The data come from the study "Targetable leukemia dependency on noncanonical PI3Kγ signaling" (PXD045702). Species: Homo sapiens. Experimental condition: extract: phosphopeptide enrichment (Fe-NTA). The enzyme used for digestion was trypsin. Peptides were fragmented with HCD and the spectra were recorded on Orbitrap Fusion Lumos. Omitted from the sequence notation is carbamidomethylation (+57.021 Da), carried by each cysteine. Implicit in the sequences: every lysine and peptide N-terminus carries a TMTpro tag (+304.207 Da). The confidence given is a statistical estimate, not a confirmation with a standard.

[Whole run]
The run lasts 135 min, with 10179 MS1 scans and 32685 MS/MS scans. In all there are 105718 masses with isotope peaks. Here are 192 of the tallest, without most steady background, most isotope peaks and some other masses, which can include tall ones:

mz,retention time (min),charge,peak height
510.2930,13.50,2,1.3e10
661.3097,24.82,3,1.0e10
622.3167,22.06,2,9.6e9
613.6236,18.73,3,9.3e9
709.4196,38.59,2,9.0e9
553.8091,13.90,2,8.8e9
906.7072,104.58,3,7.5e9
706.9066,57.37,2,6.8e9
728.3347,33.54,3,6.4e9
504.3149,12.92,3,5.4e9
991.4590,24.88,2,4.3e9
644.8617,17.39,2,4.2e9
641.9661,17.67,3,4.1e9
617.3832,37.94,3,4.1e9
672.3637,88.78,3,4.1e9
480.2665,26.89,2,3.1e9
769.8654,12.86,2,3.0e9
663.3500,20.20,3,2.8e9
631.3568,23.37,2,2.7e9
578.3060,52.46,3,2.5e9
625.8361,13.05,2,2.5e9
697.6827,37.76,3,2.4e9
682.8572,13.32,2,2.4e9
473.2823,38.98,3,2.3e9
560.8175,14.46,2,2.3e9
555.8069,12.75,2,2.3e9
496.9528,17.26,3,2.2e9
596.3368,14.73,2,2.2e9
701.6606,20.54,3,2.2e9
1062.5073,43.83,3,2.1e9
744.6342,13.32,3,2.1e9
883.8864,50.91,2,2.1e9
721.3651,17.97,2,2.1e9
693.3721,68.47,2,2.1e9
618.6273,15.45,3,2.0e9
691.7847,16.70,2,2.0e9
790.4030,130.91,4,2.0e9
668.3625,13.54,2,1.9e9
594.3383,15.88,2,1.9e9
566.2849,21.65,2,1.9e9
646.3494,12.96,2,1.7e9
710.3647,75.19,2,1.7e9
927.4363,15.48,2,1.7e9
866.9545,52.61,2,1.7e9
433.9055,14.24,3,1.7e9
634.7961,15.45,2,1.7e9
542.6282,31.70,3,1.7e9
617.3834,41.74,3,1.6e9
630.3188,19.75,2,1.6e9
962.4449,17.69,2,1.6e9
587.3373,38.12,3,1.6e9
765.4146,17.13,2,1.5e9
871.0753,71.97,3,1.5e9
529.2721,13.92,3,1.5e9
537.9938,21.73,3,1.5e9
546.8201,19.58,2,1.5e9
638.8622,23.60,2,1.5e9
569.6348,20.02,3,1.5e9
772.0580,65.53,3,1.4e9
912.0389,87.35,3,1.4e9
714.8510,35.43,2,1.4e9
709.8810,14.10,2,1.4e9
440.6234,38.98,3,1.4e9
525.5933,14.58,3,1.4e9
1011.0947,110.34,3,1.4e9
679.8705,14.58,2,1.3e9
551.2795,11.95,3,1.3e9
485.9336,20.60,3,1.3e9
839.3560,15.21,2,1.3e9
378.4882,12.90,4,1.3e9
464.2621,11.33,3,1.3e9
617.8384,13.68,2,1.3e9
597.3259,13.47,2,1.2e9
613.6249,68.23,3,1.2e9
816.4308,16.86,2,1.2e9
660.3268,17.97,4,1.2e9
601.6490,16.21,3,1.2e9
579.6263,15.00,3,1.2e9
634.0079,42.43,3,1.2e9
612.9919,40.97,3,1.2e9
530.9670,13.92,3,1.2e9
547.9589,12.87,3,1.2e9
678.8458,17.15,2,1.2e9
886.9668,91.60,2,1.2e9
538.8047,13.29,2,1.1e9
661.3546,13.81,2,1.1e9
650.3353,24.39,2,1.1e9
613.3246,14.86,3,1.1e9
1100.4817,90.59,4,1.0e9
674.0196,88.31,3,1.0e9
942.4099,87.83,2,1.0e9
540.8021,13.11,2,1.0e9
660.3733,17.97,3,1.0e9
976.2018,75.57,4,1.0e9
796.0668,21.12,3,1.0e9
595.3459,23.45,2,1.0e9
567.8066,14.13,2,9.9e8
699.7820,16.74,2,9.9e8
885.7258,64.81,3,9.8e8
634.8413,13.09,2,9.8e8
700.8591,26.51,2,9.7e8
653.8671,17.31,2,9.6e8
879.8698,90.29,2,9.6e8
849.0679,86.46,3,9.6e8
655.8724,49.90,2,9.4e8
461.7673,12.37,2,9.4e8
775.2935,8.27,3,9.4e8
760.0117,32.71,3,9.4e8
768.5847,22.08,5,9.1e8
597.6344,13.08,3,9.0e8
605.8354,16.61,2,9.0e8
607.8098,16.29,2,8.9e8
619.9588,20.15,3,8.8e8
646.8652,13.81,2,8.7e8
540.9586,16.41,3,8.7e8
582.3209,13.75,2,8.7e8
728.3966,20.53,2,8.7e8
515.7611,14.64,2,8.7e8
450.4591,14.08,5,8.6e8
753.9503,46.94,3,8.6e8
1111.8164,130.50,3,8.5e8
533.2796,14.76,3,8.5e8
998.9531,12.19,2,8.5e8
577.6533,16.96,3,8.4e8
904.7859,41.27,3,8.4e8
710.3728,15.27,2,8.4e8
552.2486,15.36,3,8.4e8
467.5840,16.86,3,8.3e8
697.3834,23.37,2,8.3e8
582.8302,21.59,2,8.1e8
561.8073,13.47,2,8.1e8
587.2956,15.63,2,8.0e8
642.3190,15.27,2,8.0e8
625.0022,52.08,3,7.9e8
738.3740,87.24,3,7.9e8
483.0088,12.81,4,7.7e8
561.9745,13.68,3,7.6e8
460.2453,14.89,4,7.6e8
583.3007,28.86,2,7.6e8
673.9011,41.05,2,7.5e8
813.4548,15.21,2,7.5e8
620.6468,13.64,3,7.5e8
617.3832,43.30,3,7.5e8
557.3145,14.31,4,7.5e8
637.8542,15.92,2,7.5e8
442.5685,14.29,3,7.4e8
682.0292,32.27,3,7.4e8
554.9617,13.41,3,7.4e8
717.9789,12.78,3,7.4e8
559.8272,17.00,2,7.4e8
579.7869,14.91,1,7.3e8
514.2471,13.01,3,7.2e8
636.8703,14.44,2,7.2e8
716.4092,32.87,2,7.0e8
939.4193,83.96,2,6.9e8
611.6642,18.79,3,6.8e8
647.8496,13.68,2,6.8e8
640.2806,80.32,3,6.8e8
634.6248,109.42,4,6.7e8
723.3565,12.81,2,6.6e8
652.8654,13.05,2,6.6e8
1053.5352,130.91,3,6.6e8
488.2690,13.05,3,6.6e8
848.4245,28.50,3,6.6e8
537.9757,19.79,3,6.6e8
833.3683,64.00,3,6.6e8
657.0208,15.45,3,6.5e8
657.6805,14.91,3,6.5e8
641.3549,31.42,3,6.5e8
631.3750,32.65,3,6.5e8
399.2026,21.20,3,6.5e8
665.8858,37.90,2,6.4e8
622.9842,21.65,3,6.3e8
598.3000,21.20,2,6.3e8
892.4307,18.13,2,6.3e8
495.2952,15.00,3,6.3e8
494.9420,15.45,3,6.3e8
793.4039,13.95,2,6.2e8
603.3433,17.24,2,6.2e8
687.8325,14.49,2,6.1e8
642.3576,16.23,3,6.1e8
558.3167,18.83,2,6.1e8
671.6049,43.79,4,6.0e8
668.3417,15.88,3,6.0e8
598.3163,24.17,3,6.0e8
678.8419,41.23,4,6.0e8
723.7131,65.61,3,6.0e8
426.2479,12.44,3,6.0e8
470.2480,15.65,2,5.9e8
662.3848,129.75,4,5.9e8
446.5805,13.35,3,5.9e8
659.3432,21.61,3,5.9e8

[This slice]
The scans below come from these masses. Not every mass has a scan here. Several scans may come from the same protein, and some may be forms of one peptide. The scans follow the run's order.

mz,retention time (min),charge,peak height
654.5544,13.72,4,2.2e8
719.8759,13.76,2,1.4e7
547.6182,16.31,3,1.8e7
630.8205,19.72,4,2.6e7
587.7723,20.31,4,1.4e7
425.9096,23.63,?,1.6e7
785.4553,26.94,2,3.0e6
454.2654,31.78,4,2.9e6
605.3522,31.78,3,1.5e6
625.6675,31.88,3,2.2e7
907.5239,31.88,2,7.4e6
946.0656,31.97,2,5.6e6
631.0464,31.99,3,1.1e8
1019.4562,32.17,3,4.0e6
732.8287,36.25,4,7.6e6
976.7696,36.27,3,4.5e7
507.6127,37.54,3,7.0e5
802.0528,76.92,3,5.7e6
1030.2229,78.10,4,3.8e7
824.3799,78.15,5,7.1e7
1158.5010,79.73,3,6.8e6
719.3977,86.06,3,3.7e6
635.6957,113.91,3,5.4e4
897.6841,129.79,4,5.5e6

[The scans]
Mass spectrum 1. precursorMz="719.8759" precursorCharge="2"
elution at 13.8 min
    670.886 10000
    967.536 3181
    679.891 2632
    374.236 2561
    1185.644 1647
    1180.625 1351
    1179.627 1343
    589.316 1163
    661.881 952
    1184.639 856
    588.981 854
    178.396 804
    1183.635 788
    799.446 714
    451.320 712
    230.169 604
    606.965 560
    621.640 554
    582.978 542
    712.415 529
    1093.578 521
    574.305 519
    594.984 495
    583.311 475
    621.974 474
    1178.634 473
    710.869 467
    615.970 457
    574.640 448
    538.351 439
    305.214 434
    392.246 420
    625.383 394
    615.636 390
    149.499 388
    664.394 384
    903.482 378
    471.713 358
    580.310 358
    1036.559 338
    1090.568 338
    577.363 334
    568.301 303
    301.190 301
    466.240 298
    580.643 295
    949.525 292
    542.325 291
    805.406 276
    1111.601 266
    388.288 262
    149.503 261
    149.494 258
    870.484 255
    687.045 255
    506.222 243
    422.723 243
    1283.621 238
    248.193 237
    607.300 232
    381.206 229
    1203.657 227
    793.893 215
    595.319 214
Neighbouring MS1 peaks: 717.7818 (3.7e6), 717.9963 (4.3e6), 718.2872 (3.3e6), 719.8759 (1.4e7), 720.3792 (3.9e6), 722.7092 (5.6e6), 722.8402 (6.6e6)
Best match: S[+79.9663]PASSSSK
Posterior probability: 99%
From: E3 ubiquitin-protein ligase RAD18 (RAD18, Q9NS91) (or a close relative)
What each peak is:
  305.21 cleaved tag
  451.32 y1
  538.35 y2
  542.33 b3-H3PO4
  625.38 y3
  670.89 precursor-H3PO4^2+
  710.87 precursor-H2O^2+
  712.42 y4
  799.45 y5
  870.48 y6
  949.53 y7-H2O
  967.54 y7

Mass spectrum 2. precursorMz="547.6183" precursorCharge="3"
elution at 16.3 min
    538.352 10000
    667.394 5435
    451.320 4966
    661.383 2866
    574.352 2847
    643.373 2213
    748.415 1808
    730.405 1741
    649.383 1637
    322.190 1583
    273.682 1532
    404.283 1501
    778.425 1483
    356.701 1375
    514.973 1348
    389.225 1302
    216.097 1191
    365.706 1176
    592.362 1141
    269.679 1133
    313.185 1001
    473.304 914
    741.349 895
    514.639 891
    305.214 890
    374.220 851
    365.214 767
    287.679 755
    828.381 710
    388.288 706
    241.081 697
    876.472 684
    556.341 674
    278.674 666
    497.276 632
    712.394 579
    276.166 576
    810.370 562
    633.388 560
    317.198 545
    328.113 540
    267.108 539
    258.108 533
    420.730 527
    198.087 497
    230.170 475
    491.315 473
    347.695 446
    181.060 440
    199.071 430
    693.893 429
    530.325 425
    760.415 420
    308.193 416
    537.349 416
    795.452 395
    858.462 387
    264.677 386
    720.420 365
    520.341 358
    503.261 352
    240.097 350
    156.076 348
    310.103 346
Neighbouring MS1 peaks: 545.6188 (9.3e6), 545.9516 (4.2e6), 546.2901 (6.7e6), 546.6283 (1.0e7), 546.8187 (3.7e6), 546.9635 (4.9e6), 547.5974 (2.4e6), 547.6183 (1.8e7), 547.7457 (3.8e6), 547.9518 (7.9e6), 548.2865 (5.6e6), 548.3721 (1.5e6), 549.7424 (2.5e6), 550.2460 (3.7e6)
Best match: VSTS[+79.9663]SQESK
Posterior probability: 50%
Not ruled out: VST[+79.9663]SSQESK (25%); VSTSS[+79.9663]QESK (10%); VS[+79.9663]TSSQESK (10%)
From: Zinc finger CCCH domain-containing protein 14 (ZC3H14, Q6PJT7)
What each peak is (top candidate):
  198.09 SQ-H2O internal
  216.10 SQ internal
  240.10 QE-H2O internal
  258.11 QE internal
  269.68 y2^2+
  305.21 cleaved tag
  389.23 y4-H2O^2+
  404.28 b1
  451.32 y1
  473.30 b2-H2O
  491.32 b2
  520.34 y2-H2O
  538.35 y2
  574.35 b3-H2O
  592.36 b3
  649.38 y3-H2O
  661.38 b4-H3PO4
  667.39 y3
  741.35 b4-H2O
  748.42 b5-H3PO4
  778.43 y4-NH3
  795.45 y4
  828.38 b5-H2O
  876.47 b6-H3PO4

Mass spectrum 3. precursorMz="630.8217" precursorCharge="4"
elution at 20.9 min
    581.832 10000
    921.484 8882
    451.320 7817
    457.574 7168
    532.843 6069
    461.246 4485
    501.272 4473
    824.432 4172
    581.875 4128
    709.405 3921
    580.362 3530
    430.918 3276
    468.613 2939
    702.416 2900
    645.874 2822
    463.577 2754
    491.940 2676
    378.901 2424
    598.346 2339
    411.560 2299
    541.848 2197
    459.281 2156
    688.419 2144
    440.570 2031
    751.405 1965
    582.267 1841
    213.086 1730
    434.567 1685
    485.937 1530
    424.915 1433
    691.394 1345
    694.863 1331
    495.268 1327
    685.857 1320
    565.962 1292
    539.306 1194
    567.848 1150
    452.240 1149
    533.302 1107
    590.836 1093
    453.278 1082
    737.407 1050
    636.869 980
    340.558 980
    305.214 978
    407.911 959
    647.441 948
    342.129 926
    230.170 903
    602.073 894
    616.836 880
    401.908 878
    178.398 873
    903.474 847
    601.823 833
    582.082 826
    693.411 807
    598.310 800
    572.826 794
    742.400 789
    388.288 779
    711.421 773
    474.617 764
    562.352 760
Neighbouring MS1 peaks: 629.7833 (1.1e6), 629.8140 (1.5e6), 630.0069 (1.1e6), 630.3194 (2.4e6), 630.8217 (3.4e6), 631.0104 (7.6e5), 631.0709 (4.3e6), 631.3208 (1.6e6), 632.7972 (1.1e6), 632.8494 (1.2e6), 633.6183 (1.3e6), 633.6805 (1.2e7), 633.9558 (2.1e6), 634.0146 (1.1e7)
Best match: RKGS[+79.9663]DSS[+79.9663]IPDEEK
Posterior probability: 50%
Not ruled out: RKGS[+79.9663]DS[+79.9663]SIPDEEK (45%)
From: Probable JmjC domain-containing histone demethylation protein 2C (JMJD1C, Q15652)
What each peak is (top candidate):
  305.21 cleaved tag
  342.13 PDE internal
  411.56 b5^3+
  440.57 b6^3+
  451.32 y1
  452.24 y5-H2O^2+
  461.25 y5^2+
  562.35 y2-H2O
  567.85 b5-H3PO4^2+
  580.36 y2
  616.84 b5^2+
  691.39 y3-H2O
  694.86 b7-H3PO4^2+
  709.41 y3
  751.41 b8-H3PO4^2+
  824.43 y4
  903.47 y5-H2O
  921.48 y5

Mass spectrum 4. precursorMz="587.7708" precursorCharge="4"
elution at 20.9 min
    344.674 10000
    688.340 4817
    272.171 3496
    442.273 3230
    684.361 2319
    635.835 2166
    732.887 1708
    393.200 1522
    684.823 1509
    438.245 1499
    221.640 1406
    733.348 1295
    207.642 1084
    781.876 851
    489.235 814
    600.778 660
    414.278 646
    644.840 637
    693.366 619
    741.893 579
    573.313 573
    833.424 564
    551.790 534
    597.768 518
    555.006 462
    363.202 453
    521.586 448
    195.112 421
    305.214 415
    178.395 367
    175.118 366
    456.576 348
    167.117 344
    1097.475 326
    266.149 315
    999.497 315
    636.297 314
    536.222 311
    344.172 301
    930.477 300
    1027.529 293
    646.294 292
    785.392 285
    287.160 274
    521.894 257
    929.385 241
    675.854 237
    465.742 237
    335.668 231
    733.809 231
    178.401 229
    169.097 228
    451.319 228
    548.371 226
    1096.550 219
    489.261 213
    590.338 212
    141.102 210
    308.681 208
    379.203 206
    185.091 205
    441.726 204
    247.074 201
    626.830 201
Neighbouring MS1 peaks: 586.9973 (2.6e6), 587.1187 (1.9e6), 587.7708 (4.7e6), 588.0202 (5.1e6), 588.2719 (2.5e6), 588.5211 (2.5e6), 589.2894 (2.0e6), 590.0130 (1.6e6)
Best match: HMDPPPAPVQDRS[+79.9663]PS[+79.9663]PR
Posterior probability: 99%
From: Microtubule-associated protein 1B (MAP1B, P46821)
What each peak is:
  141.10 PA-CO internal
  167.12 PP-CO internal
  169.10 PA internal
  175.12 y1
  195.11 PP internal
  221.64 b1^2+
  247.07 MD internal
  266.15 PPA internal
  272.17 y2
  287.16 b2^2+
  305.21 cleaved tag
  335.67 b3-H2O^2+
  344.67 b3^2+
  363.20 PPPA internal
  393.20 b4^2+
  414.28 a1
  438.25 y4-H3PO4
  441.73 b5^2+
  442.27 b1
  521.89 y13^3+
  536.22 y4
  573.31 b2
  600.78 y10-H3PO4^2+
  636.30 y11-H3PO4^2+
  684.82 y12-H3PO4^2+
  688.34 b3
  733.35 y13-H3PO4^2+
  733.81 y12^2+
  781.88 y14-H3PO4^2+
  785.39 b4

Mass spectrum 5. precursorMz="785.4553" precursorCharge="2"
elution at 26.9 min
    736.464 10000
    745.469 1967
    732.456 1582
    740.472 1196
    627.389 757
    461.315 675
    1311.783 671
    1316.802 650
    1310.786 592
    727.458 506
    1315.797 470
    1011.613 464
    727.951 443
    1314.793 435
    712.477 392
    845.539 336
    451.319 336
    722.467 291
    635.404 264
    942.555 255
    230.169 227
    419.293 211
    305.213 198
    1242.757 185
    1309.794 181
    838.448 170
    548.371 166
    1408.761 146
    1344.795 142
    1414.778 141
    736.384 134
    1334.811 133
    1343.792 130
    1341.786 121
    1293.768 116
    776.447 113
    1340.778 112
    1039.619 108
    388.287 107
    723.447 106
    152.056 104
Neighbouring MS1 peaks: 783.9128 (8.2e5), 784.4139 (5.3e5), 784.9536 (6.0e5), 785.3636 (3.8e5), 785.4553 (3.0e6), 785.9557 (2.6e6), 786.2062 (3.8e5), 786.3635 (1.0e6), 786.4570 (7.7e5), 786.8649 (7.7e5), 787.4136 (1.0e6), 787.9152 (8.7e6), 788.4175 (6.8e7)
Best match: RPS[+79.9663]LPPSK
Posterior probability: 99%
From: Zinc finger CCCH domain-containing protein 14 (ZC3H14, Q6PJT7)
What each peak is:
  305.21 cleaved tag
  451.32 y1
  461.32 b1
  627.39 b3-H3PO4
  635.40 y3
  732.46 y4
  736.46 precursor-H3PO4^2+
  740.47 b4-H3PO4
  776.45 precursor-H2O^2+
  838.45 b4
  845.54 y5
  1011.61 y7-H3PO4

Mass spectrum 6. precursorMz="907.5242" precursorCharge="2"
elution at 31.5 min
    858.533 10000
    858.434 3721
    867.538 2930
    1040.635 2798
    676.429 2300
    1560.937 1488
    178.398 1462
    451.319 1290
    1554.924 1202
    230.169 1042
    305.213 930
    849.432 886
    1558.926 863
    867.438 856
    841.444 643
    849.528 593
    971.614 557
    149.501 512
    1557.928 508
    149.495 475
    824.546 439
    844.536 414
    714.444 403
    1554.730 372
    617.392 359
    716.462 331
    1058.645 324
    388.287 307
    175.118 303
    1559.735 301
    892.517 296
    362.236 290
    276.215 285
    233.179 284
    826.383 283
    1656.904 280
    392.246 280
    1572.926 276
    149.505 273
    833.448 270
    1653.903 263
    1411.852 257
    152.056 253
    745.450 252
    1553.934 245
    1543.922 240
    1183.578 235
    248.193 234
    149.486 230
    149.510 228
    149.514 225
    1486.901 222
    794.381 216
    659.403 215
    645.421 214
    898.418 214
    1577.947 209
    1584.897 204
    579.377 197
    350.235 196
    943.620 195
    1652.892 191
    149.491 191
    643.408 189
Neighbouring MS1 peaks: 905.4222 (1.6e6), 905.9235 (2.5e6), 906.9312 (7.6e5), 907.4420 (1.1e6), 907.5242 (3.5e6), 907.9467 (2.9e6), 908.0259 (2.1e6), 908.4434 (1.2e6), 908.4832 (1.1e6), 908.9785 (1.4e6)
Best match: SKFS[+79.9663]PQK
Posterior probability: 98%
From: E3 ubiquitin-protein ligase RAD18 (RAD18, Q9NS91)
What each peak is:
  305.21 cleaved tag
  392.25 b1
  451.32 y1
  579.38 y2
  659.40 y3-NH3
  676.43 y3
  745.45 y4-H3PO4
  824.55 b2
  858.53 precursor-H3PO4^2+
  892.52 y5-H3PO4
  943.62 a3
  971.61 b3
  1040.64 b4-H3PO4

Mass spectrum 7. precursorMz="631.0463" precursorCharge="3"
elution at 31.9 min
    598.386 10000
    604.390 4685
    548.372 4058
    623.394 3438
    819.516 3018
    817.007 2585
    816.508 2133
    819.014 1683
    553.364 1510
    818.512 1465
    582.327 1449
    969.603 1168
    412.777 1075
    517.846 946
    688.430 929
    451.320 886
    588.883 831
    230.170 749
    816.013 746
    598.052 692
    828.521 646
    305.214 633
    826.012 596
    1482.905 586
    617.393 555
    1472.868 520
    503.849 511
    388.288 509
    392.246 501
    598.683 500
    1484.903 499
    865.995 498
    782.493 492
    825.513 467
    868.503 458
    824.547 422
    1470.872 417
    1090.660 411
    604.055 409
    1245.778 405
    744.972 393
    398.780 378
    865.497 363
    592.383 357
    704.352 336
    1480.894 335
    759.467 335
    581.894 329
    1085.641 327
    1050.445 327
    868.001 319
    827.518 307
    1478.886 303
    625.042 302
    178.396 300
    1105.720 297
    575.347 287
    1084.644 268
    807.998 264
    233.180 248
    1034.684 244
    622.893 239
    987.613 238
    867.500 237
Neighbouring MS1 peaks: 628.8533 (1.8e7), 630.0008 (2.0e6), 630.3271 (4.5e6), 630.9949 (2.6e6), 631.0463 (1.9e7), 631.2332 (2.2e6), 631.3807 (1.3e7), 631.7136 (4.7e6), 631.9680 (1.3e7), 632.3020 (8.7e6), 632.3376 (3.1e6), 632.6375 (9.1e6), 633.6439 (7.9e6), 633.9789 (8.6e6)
Best match: SKPLAAS[+79.9663]PK
Posterior probability: 99%
From: Microtubule-associated protein 1B (MAP1B, P46821)
What each peak is:
  305.21 cleaved tag
  392.25 b1
  412.78 b2^2+
  451.32 y1
  517.85 b4^2+
  548.37 y2
  553.36 b5^2+
  588.88 b6^2+
  598.39 precursor-H3PO4^3+
  617.39 y3-H3PO4
  623.39 b7-H3PO4^2+
  625.04 precursor-H2O^3+
  688.43 y4-H3PO4
  759.47 y5-H3PO4
  824.55 b2
  969.60 y7-H3PO4
  1034.68 b4
  1105.72 b5
  1245.78 b7-H3PO4

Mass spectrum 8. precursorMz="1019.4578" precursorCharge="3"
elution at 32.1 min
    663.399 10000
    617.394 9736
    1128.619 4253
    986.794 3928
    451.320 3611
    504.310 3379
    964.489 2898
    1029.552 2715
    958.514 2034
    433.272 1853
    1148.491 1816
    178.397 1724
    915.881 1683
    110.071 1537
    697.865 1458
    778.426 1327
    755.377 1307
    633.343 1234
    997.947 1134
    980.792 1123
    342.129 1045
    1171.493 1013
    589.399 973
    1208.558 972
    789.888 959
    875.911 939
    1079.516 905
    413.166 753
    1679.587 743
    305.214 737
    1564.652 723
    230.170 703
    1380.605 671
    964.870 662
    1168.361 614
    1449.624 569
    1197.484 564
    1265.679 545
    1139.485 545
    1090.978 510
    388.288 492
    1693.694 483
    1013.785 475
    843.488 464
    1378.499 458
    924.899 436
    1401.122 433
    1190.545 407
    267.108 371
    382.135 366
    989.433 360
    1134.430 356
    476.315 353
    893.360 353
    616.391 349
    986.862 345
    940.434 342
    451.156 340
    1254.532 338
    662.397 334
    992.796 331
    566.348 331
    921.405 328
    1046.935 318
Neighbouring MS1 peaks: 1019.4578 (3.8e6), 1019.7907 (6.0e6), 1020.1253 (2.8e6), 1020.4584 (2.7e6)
Best match: QAIPEDAVHEDS[+79.9663]GDEDGEDPDK
Posterior probability: 99%
From: Histone deacetylase 2 (HDAC2, Q92769)
What each peak is:
  110.07 immonium H
  267.11 HE internal
  305.21 cleaved tag
  342.13 PED internal
  382.14 HED internal
  413.17 PEDA internal
  433.27 b1
  451.32 y1
  476.32 a2
  504.31 b2
  566.35 y2
  589.40 a3
  617.39 b3
  633.34 b9^2+
  663.40 y3
  697.87 b10^2+
  755.38 b11^2+
  778.43 y4
  789.89 b12-H3PO4^2+
  843.49 b5
  875.91 b14-H3PO4^2+
  924.90 b14^2+
  940.43 b15-H3PO4^2+
  958.51 b6
  964.49 y6
  964.87 y14^2+
  986.79 precursor-H3PO4^3+
  997.95 b16-H3PO4^2+
  1013.79 precursor-NH3^3+
  1029.55 b7
  1046.94 b16^2+
  1079.52 y7
  1090.98 b18-H3PO4^2+
  1128.62 b8
  1148.49 b19-H3PO4^2+
  1171.49 y19-H3PO4^2+
  1190.55 y8-H2O
  1197.48 b19^2+
  1208.56 y8
  1254.53 b21-H3PO4^2+
  1265.68 b9
  1380.61 y10
  1449.62 y11-H3PO4
  1564.65 y12-H3PO4
  1693.69 y13-H3PO4

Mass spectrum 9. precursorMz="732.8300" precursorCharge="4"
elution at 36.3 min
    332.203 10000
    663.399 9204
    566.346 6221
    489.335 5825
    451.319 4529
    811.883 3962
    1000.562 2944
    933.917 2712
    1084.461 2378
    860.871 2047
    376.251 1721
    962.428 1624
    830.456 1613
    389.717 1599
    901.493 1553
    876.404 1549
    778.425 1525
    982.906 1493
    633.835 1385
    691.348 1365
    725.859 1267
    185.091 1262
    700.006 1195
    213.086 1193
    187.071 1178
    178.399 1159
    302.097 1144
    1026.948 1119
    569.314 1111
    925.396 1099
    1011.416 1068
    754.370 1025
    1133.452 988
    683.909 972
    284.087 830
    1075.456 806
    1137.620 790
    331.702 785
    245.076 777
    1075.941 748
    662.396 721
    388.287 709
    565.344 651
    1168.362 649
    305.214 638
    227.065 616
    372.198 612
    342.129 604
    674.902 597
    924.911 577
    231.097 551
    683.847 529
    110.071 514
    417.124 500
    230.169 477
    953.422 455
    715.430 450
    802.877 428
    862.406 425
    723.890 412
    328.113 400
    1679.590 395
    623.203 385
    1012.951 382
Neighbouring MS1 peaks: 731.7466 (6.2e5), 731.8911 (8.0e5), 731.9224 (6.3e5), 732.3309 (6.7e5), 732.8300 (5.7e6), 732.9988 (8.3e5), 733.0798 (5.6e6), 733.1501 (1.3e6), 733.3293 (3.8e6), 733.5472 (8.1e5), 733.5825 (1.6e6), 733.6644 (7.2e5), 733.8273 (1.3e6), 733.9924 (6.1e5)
Compared with scan 8, this peptide measures about 128.06 Da lighter. Recurring here: scan 8's y1, y2, y3 and y4. Moved by the same mass: that scan's b2 to 376.25 (b1 here), b3 to 489.34 (b2 here), b5 to 715.43 (b4 here), b6 to 830.46 (b5 here), b7 to 901.49 (b6 here).
Best match: AIPEDAVHEDS[+79.9663]GDEDGEDPDK
Posterior probability: 99%
From: Histone deacetylase 2 (HDAC2, Q92769)
What each peak is:
  110.07 immonium H
  185.09 DP-CO internal
  187.07 DA internal
  213.09 DP internal
  227.07 ED-H2O internal
  245.08 ED internal
  284.09 GDE-H2O internal
  302.10 GDE internal
  305.21 cleaved tag
  328.11 DPD internal
  332.20 y3^2+
  342.13 PED internal
  376.25 b1
  389.72 y4^2+
  417.12 GDED internal
  451.32 y1
  489.34 b2
  566.35 y2
  569.31 b8^2+
  633.84 b9^2+
  663.40 y3
  691.35 b10^2+
  715.43 b4
  725.86 b11-H3PO4^2+
  754.37 b12-H3PO4^2+
  778.43 y4
  811.88 b13-H3PO4^2+
  830.46 b5
  860.87 b13^2+
  876.40 b14-H3PO4^2+
  901.49 b6
  925.40 b14^2+
  933.92 b15-H3PO4^2+
  962.43 b16-H3PO4^2+
  982.91 b15^2+
  1000.56 b7
  1011.42 b16^2+
  1026.95 b17-H3PO4^2+
  1075.94 b17^2+
  1084.46 b18-H3PO4^2+
  1133.45 b18^2+
  1137.62 b8

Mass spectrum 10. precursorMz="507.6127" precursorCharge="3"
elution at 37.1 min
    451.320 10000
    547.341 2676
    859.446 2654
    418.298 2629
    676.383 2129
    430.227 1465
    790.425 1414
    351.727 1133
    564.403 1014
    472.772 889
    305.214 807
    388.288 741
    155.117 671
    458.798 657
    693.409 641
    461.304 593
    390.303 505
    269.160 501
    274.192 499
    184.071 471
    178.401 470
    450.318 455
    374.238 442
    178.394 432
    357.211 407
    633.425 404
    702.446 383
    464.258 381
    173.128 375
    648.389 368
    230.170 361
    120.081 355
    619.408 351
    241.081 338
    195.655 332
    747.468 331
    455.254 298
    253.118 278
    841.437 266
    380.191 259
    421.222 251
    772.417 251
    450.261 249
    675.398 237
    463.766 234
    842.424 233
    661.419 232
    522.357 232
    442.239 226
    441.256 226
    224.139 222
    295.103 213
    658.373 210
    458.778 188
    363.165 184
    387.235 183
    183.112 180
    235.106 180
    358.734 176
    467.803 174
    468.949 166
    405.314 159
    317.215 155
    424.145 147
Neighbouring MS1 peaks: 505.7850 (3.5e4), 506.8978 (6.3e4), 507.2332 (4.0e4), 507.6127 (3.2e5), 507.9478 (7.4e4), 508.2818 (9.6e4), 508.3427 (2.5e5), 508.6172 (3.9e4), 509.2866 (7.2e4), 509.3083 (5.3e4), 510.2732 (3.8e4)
Best match: no peptide assigned

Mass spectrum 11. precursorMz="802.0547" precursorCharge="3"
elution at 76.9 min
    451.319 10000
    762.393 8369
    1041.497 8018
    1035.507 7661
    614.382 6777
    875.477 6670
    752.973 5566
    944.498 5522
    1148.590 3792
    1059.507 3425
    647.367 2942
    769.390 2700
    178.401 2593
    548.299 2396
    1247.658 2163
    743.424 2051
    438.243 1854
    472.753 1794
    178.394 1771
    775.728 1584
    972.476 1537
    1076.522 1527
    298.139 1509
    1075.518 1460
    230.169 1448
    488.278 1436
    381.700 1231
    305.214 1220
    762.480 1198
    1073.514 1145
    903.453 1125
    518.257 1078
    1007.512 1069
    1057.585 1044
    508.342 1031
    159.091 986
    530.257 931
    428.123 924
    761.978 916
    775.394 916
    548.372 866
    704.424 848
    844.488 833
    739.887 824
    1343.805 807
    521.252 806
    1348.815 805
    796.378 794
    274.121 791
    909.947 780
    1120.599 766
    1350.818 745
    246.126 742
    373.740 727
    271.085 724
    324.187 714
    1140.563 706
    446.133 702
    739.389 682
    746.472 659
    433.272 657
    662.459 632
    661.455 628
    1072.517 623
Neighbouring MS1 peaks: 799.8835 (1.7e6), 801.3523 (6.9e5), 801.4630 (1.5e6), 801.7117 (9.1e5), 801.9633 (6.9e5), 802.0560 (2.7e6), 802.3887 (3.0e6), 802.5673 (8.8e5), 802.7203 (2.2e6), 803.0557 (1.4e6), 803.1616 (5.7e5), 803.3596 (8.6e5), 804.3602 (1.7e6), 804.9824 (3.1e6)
Best match: QDVDLCLVSS[+79.9663]CEYK
Posterior probability: 90%
Not ruled out: QDVDLCLVS[+79.9663]SCEYK (5%)
From: Microtubule-associated protein 1B (MAP1B, P46821)
What each peak is (top candidate):
  246.13 LC-CO internal
  274.12 LC internal
  305.21 cleaved tag
  433.27 b1
  451.32 y1
  530.26 y6-H3PO4^2+
  548.30 b2
  614.38 y2
  647.37 b3
  743.42 y3
  762.39 b4
  769.39 precursor-H3PO4^3+
  796.38 precursor-NH3^3+
  875.48 b5
  903.45 y4
  972.48 y5-H3PO4
  1007.51 a6
  1035.51 b6
  1059.51 y6-H3PO4
  1120.60 a7
  1148.59 b7
  1247.66 b8

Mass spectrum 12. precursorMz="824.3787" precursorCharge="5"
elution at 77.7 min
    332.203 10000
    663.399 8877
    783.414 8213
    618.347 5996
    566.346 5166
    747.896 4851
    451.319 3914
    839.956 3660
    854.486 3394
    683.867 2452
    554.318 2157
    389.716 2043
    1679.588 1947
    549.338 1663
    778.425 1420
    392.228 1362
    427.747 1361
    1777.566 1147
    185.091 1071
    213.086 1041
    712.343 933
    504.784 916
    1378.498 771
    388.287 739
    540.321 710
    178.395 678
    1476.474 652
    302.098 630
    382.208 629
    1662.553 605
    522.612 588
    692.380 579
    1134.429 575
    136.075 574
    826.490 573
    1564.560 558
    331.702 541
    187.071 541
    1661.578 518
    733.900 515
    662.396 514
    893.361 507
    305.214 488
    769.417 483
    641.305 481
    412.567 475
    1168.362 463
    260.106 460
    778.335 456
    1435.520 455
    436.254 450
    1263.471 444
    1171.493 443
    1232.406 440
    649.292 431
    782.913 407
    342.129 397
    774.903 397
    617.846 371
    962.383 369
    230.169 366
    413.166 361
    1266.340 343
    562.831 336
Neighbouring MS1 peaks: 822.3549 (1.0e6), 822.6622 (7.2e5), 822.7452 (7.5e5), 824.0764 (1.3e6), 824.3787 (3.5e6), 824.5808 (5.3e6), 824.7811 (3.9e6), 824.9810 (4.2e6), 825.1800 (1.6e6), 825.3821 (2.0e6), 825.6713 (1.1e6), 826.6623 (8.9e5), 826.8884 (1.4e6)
Compared with scan 8, this peptide measures about 1061.51 Da heavier. Shared peaks include that scan's y1, y2, y3 and y4.
Best match: MLPHAPGVQMQAIPEDAVHEDS[+79.9663]GDEDGEDPDK
Posterior probability: 90%
From: Histone deacetylase 2 (HDAC2, Q92769)
What each peak is:
  185.09 DP-CO internal
  187.07 DA internal
  213.09 DP internal
  260.11 QM internal
  302.10 GDE internal
  305.21 cleaved tag
  332.20 y3^2+
  342.13 PED internal
  382.21 PGVQ internal
  389.72 y4^2+
  392.23 b4^2+
  413.17 PEDA internal
  427.75 b5^2+
  436.25 b1
  451.32 y1
  504.78 b7^2+
  549.34 b2
  554.32 b8^2+
  566.35 y2
  618.35 b9^2+
  641.31 PGVQMQ internal
  649.29 PEDAVH internal
  663.40 y3
  683.87 b10^2+
  747.90 b11^2+
  774.90 b12-NH3^2+
  778.43 y4
  783.41 b12^2+
  826.49 a5
  839.96 b13^2+
  854.49 b5
  1171.49 y19-H3PO4^2+

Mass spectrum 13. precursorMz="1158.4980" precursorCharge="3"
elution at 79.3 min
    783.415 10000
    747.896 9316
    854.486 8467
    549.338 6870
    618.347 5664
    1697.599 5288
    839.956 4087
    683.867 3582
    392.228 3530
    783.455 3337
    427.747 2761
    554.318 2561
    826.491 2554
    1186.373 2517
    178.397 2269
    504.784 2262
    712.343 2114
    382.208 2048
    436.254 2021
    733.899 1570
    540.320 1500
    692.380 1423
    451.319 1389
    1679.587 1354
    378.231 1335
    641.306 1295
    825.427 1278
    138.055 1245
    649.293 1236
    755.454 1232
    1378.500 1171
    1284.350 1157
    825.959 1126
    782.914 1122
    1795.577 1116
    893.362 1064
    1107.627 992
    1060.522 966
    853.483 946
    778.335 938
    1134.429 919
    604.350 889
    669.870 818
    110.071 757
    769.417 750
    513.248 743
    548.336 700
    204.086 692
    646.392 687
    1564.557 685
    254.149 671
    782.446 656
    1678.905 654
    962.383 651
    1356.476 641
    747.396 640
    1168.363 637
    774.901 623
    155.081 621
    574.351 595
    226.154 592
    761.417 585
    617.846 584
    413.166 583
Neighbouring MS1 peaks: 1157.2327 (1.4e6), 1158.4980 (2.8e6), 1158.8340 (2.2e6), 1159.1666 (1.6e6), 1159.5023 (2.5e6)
Compared with scan 12, the neutral mass is about 644.38 Da lighter. The peaks in common include that scan's b5^2+, b7^2+, b8^2+, b9^2+, b10^2+, b11^2+, b12^2+ and b13^2+.
Best match: MLPHAPGVQMQAIPEDAVHEDS[+79.9663]GDEDGED
Posterior probability: 99%
From: Histone deacetylase 2 (HDAC2, Q92769)
What each peak is:
  110.07 immonium H
  155.08 PG internal
  254.15 PGV internal
  382.21 PGVQ internal
  392.23 b4^2+
  413.17 PEDA internal
  427.75 b5^2+
  436.25 b1
  504.78 b7^2+
  513.25 PGVQM internal
  549.34 b2
  554.32 b8^2+
  618.35 b9^2+
  641.31 PGVQMQ internal
  646.39 b3
  649.29 PEDAVH internal
  683.87 b10^2+
  747.90 b11^2+
  755.45 a4
  774.90 b12-NH3^2+
  783.42 b12^2+
  783.46 b4
  826.49 a5
  839.96 b13^2+
  854.49 b5
  1107.63 b8
  1186.37 y11-H3PO4
  1284.35 y11
  1356.48 y13-H3PO4
  1678.91 b13
  1697.60 y16-H3PO4
  1795.58 y16

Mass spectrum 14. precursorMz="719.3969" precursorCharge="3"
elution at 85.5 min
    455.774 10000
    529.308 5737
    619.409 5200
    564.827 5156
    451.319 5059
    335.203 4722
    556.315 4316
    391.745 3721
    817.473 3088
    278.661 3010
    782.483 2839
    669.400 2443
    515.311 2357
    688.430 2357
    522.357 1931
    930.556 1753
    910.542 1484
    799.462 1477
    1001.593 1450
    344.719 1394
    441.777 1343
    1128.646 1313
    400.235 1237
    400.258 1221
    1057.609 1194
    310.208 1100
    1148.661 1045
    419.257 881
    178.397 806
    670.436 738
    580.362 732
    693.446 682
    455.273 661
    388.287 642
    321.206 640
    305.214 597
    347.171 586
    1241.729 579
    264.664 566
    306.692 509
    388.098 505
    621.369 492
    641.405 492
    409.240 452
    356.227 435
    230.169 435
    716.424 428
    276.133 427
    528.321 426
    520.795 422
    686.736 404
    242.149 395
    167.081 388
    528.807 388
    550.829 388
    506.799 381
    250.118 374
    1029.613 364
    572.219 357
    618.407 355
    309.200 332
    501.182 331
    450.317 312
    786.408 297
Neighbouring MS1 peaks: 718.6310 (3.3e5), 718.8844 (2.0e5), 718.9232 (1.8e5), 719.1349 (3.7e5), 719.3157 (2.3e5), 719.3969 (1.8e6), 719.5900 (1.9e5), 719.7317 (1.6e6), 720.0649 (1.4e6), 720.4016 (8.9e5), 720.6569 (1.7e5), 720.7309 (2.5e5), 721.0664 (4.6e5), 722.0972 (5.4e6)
Best match: NHLLQFALES[+79.9663]PAK
Posterior probability: 99%
From: E3 ubiquitin-protein ligase RAD18 (RAD18, Q9NS91)
What each peak is:
  242.15 LQ internal
  276.13 QF internal
  278.66 b2^2+
  305.21 cleaved tag
  310.21 y3^2+
  335.20 b3^2+
  344.72 y4-H3PO4^2+
  347.17 QFA internal
  391.75 b4^2+
  409.24 y5-H3PO4^2+
  419.26 b1
  451.32 y1
  455.77 b5^2+
  520.80 b6-NH3^2+
  522.36 y2
  528.32 a2
  529.31 b6^2+
  556.32 b2
  564.83 b7^2+
  619.41 y3
  621.37 b8^2+
  641.41 a3
  669.40 b3
  686.74 precursor-H3PO4^3+
  688.43 y4-H3PO4
  782.48 b4
  786.41 y4
  817.47 y5-H3PO4
  910.54 b5
  930.56 y6-H3PO4
  1001.59 y7-H3PO4
  1029.61 a6
  1057.61 b6
  1128.65 b7
  1148.66 y8-H3PO4
  1241.73 b8

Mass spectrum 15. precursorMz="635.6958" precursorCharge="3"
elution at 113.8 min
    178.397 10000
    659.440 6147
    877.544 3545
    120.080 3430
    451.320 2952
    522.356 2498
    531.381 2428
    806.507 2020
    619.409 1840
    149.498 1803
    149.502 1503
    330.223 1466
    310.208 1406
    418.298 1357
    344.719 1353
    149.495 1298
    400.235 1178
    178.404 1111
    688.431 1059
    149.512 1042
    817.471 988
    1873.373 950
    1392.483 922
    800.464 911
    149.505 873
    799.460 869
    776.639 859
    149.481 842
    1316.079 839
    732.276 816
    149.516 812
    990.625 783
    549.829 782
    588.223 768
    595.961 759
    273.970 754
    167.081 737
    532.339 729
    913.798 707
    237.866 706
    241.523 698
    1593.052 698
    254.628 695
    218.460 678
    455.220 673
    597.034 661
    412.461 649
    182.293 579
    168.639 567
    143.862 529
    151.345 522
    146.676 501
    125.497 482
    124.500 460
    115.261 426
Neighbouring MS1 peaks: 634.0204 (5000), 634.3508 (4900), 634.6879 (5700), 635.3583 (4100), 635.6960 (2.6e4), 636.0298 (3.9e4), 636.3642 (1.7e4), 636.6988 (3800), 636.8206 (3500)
Relative to scan 14, this peptide measures about 251.10 Da lighter. Shared peaks include scan 14's y1, y2, y3 and y3^2+. Moved by the same mass: scan 14's b3 to 418.30 (b1 here), b4 to 531.38 (b2 here), b5 to 659.44 (b3 here), b6 to 806.51 (b4 here), b7 to 877.54 (b5 here).
Best match: LLQFALES[+79.9663]PAK
Posterior probability: 99%
From: E3 ubiquitin-protein ligase RAD18 (RAD18, Q9NS91)
What each peak is:
  120.08 immonium F
  310.21 y3^2+
  344.72 y4-H3PO4^2+
  418.30 b1
  451.32 y1
  522.36 y2
  531.38 b2
  619.41 y3
  659.44 b3
  688.43 y4-H3PO4
  806.51 b4
  817.47 y5-H3PO4
  877.54 b5
  990.63 b6

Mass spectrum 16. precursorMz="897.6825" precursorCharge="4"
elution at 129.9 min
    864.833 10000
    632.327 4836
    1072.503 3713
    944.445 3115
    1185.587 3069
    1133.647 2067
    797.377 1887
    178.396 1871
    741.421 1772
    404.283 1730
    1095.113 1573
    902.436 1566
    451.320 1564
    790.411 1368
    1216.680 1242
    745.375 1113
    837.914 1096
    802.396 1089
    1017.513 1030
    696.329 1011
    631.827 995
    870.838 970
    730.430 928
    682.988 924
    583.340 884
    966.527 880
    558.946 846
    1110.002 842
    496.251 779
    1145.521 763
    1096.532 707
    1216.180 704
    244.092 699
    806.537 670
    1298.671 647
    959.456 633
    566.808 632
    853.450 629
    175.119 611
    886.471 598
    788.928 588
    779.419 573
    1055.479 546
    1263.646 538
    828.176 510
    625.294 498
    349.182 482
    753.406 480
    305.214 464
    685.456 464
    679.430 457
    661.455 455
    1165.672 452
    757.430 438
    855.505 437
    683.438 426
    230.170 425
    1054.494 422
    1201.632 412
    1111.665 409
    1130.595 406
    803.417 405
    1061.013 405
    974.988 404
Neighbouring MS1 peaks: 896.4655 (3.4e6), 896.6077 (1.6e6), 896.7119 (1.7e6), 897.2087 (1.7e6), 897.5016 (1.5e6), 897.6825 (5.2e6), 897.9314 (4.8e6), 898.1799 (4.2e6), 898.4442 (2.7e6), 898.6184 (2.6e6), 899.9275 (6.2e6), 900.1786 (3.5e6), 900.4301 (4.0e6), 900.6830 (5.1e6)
Best match: KS[+79.9663]PMMPENAENEGDALLQFTAEFSSR
Posterior probability: 99%
From: FAS-associated factor 1 (FAF1, Q9UNN5)
What each peak is:
  175.12 y1
  244.09 EN internal
  305.21 cleaved tag
  349.18 y3
  496.25 y4
  566.81 b4^2+
  583.34 b5-H3PO4^2+
  625.29 y5
  632.33 b5^2+
  696.33 y6
  745.38 b7^2+
  753.41 b8-H3PO4^2+
  788.93 b9-H3PO4^2+
  797.38 y7
  802.40 b8^2+
  806.54 b2-H3PO4
  837.91 b9^2+
  853.45 b10-H3PO4^2+
  902.44 b10^2+
  944.45 y8
  959.46 b11^2+
  974.99 b12-H3PO4^2+
  1054.49 y9-H2O
  1055.48 y9-NH3
  1061.01 b14-H3PO4^2+
  1072.50 y9
  1096.53 b15-H3PO4^2+
  1110.00 b14^2+
  1145.52 b15^2+
  1165.67 b5-H3PO4
  1185.59 y10
  1263.65 b5
  1298.67 y11

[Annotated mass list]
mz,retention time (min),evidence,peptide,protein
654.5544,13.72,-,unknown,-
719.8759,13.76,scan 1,S[+79.9663]PASSSSK,RAD18 (or a close relative)
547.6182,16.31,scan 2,VSTS[+79.9663]SQESK (site uncertain),ZC3H14
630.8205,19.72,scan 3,RKGS[+79.9663]DSS[+79.9663]IPDEEK (site uncertain),JMJD1C
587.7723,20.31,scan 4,HMDPPPAPVQDRS[+79.9663]PS[+79.9663]PR,MAP1B
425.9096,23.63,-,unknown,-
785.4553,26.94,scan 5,RPS[+79.9663]LPPSK,ZC3H14
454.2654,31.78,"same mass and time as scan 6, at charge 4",SKFS[+79.9663]PQK,RAD18
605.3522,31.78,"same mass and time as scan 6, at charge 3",SKFS[+79.9663]PQK,RAD18
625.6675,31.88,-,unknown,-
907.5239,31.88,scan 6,SKFS[+79.9663]PQK,RAD18
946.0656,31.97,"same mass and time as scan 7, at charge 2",SKPLAAS[+79.9663]PK,MAP1B
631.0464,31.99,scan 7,SKPLAAS[+79.9663]PK,MAP1B
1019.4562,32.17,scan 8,QAIPEDAVHEDS[+79.9663]GDEDGEDPDK,HDAC2
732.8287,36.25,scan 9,AIPEDAVHEDS[+79.9663]GDEDGEDPDK,HDAC2
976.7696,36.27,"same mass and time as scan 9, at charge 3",AIPEDAVHEDS[+79.9663]GDEDGEDPDK,HDAC2
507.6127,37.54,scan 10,unknown,-
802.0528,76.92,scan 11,QDVDLCLVSS[+79.9663]CEYK (site uncertain),MAP1B
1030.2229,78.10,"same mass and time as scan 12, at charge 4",MLPHAPGVQMQAIPEDAVHEDS[+79.9663]GDEDGEDPDK,HDAC2
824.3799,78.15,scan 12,MLPHAPGVQMQAIPEDAVHEDS[+79.9663]GDEDGEDPDK,HDAC2
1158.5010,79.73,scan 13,MLPHAPGVQMQAIPEDAVHEDS[+79.9663]GDEDGED,HDAC2
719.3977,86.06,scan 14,NHLLQFALES[+79.9663]PAK,RAD18
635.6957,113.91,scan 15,LLQFALES[+79.9663]PAK,RAD18
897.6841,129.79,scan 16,KS[+79.9663]PMMPENAENEGDALLQFTAEFSSR,FAF1

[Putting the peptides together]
- Scans 1, 6, 14 and 15: 4 peptides of E3 ubiquitin-protein ligase RAD18 (RAD18, Q9NS91). These scans cover residues 90-110 and 155-161 of its 495 residues. 1 of the peptides could also come from a close relative.
- Scans 2 and 5: 2 peptides of Zinc finger CCCH domain-containing protein 14 (ZC3H14, Q6PJT7). These scans cover residues 131-139 and 341-348 of its 736 residues.
- Scans 4, 7 and 11: 3 peptides of Microtubule-associated protein 1B (MAP1B, P46821). These scans cover residues 2078-2091, 2197-2213 and 2265-2273 of its 2468 residues.
- Scans 8, 9, 12 and 13: 4 peptides of Histone deacetylase 2 (HDAC2, Q92769). These scans cover residues 373-404 of its 488 residues.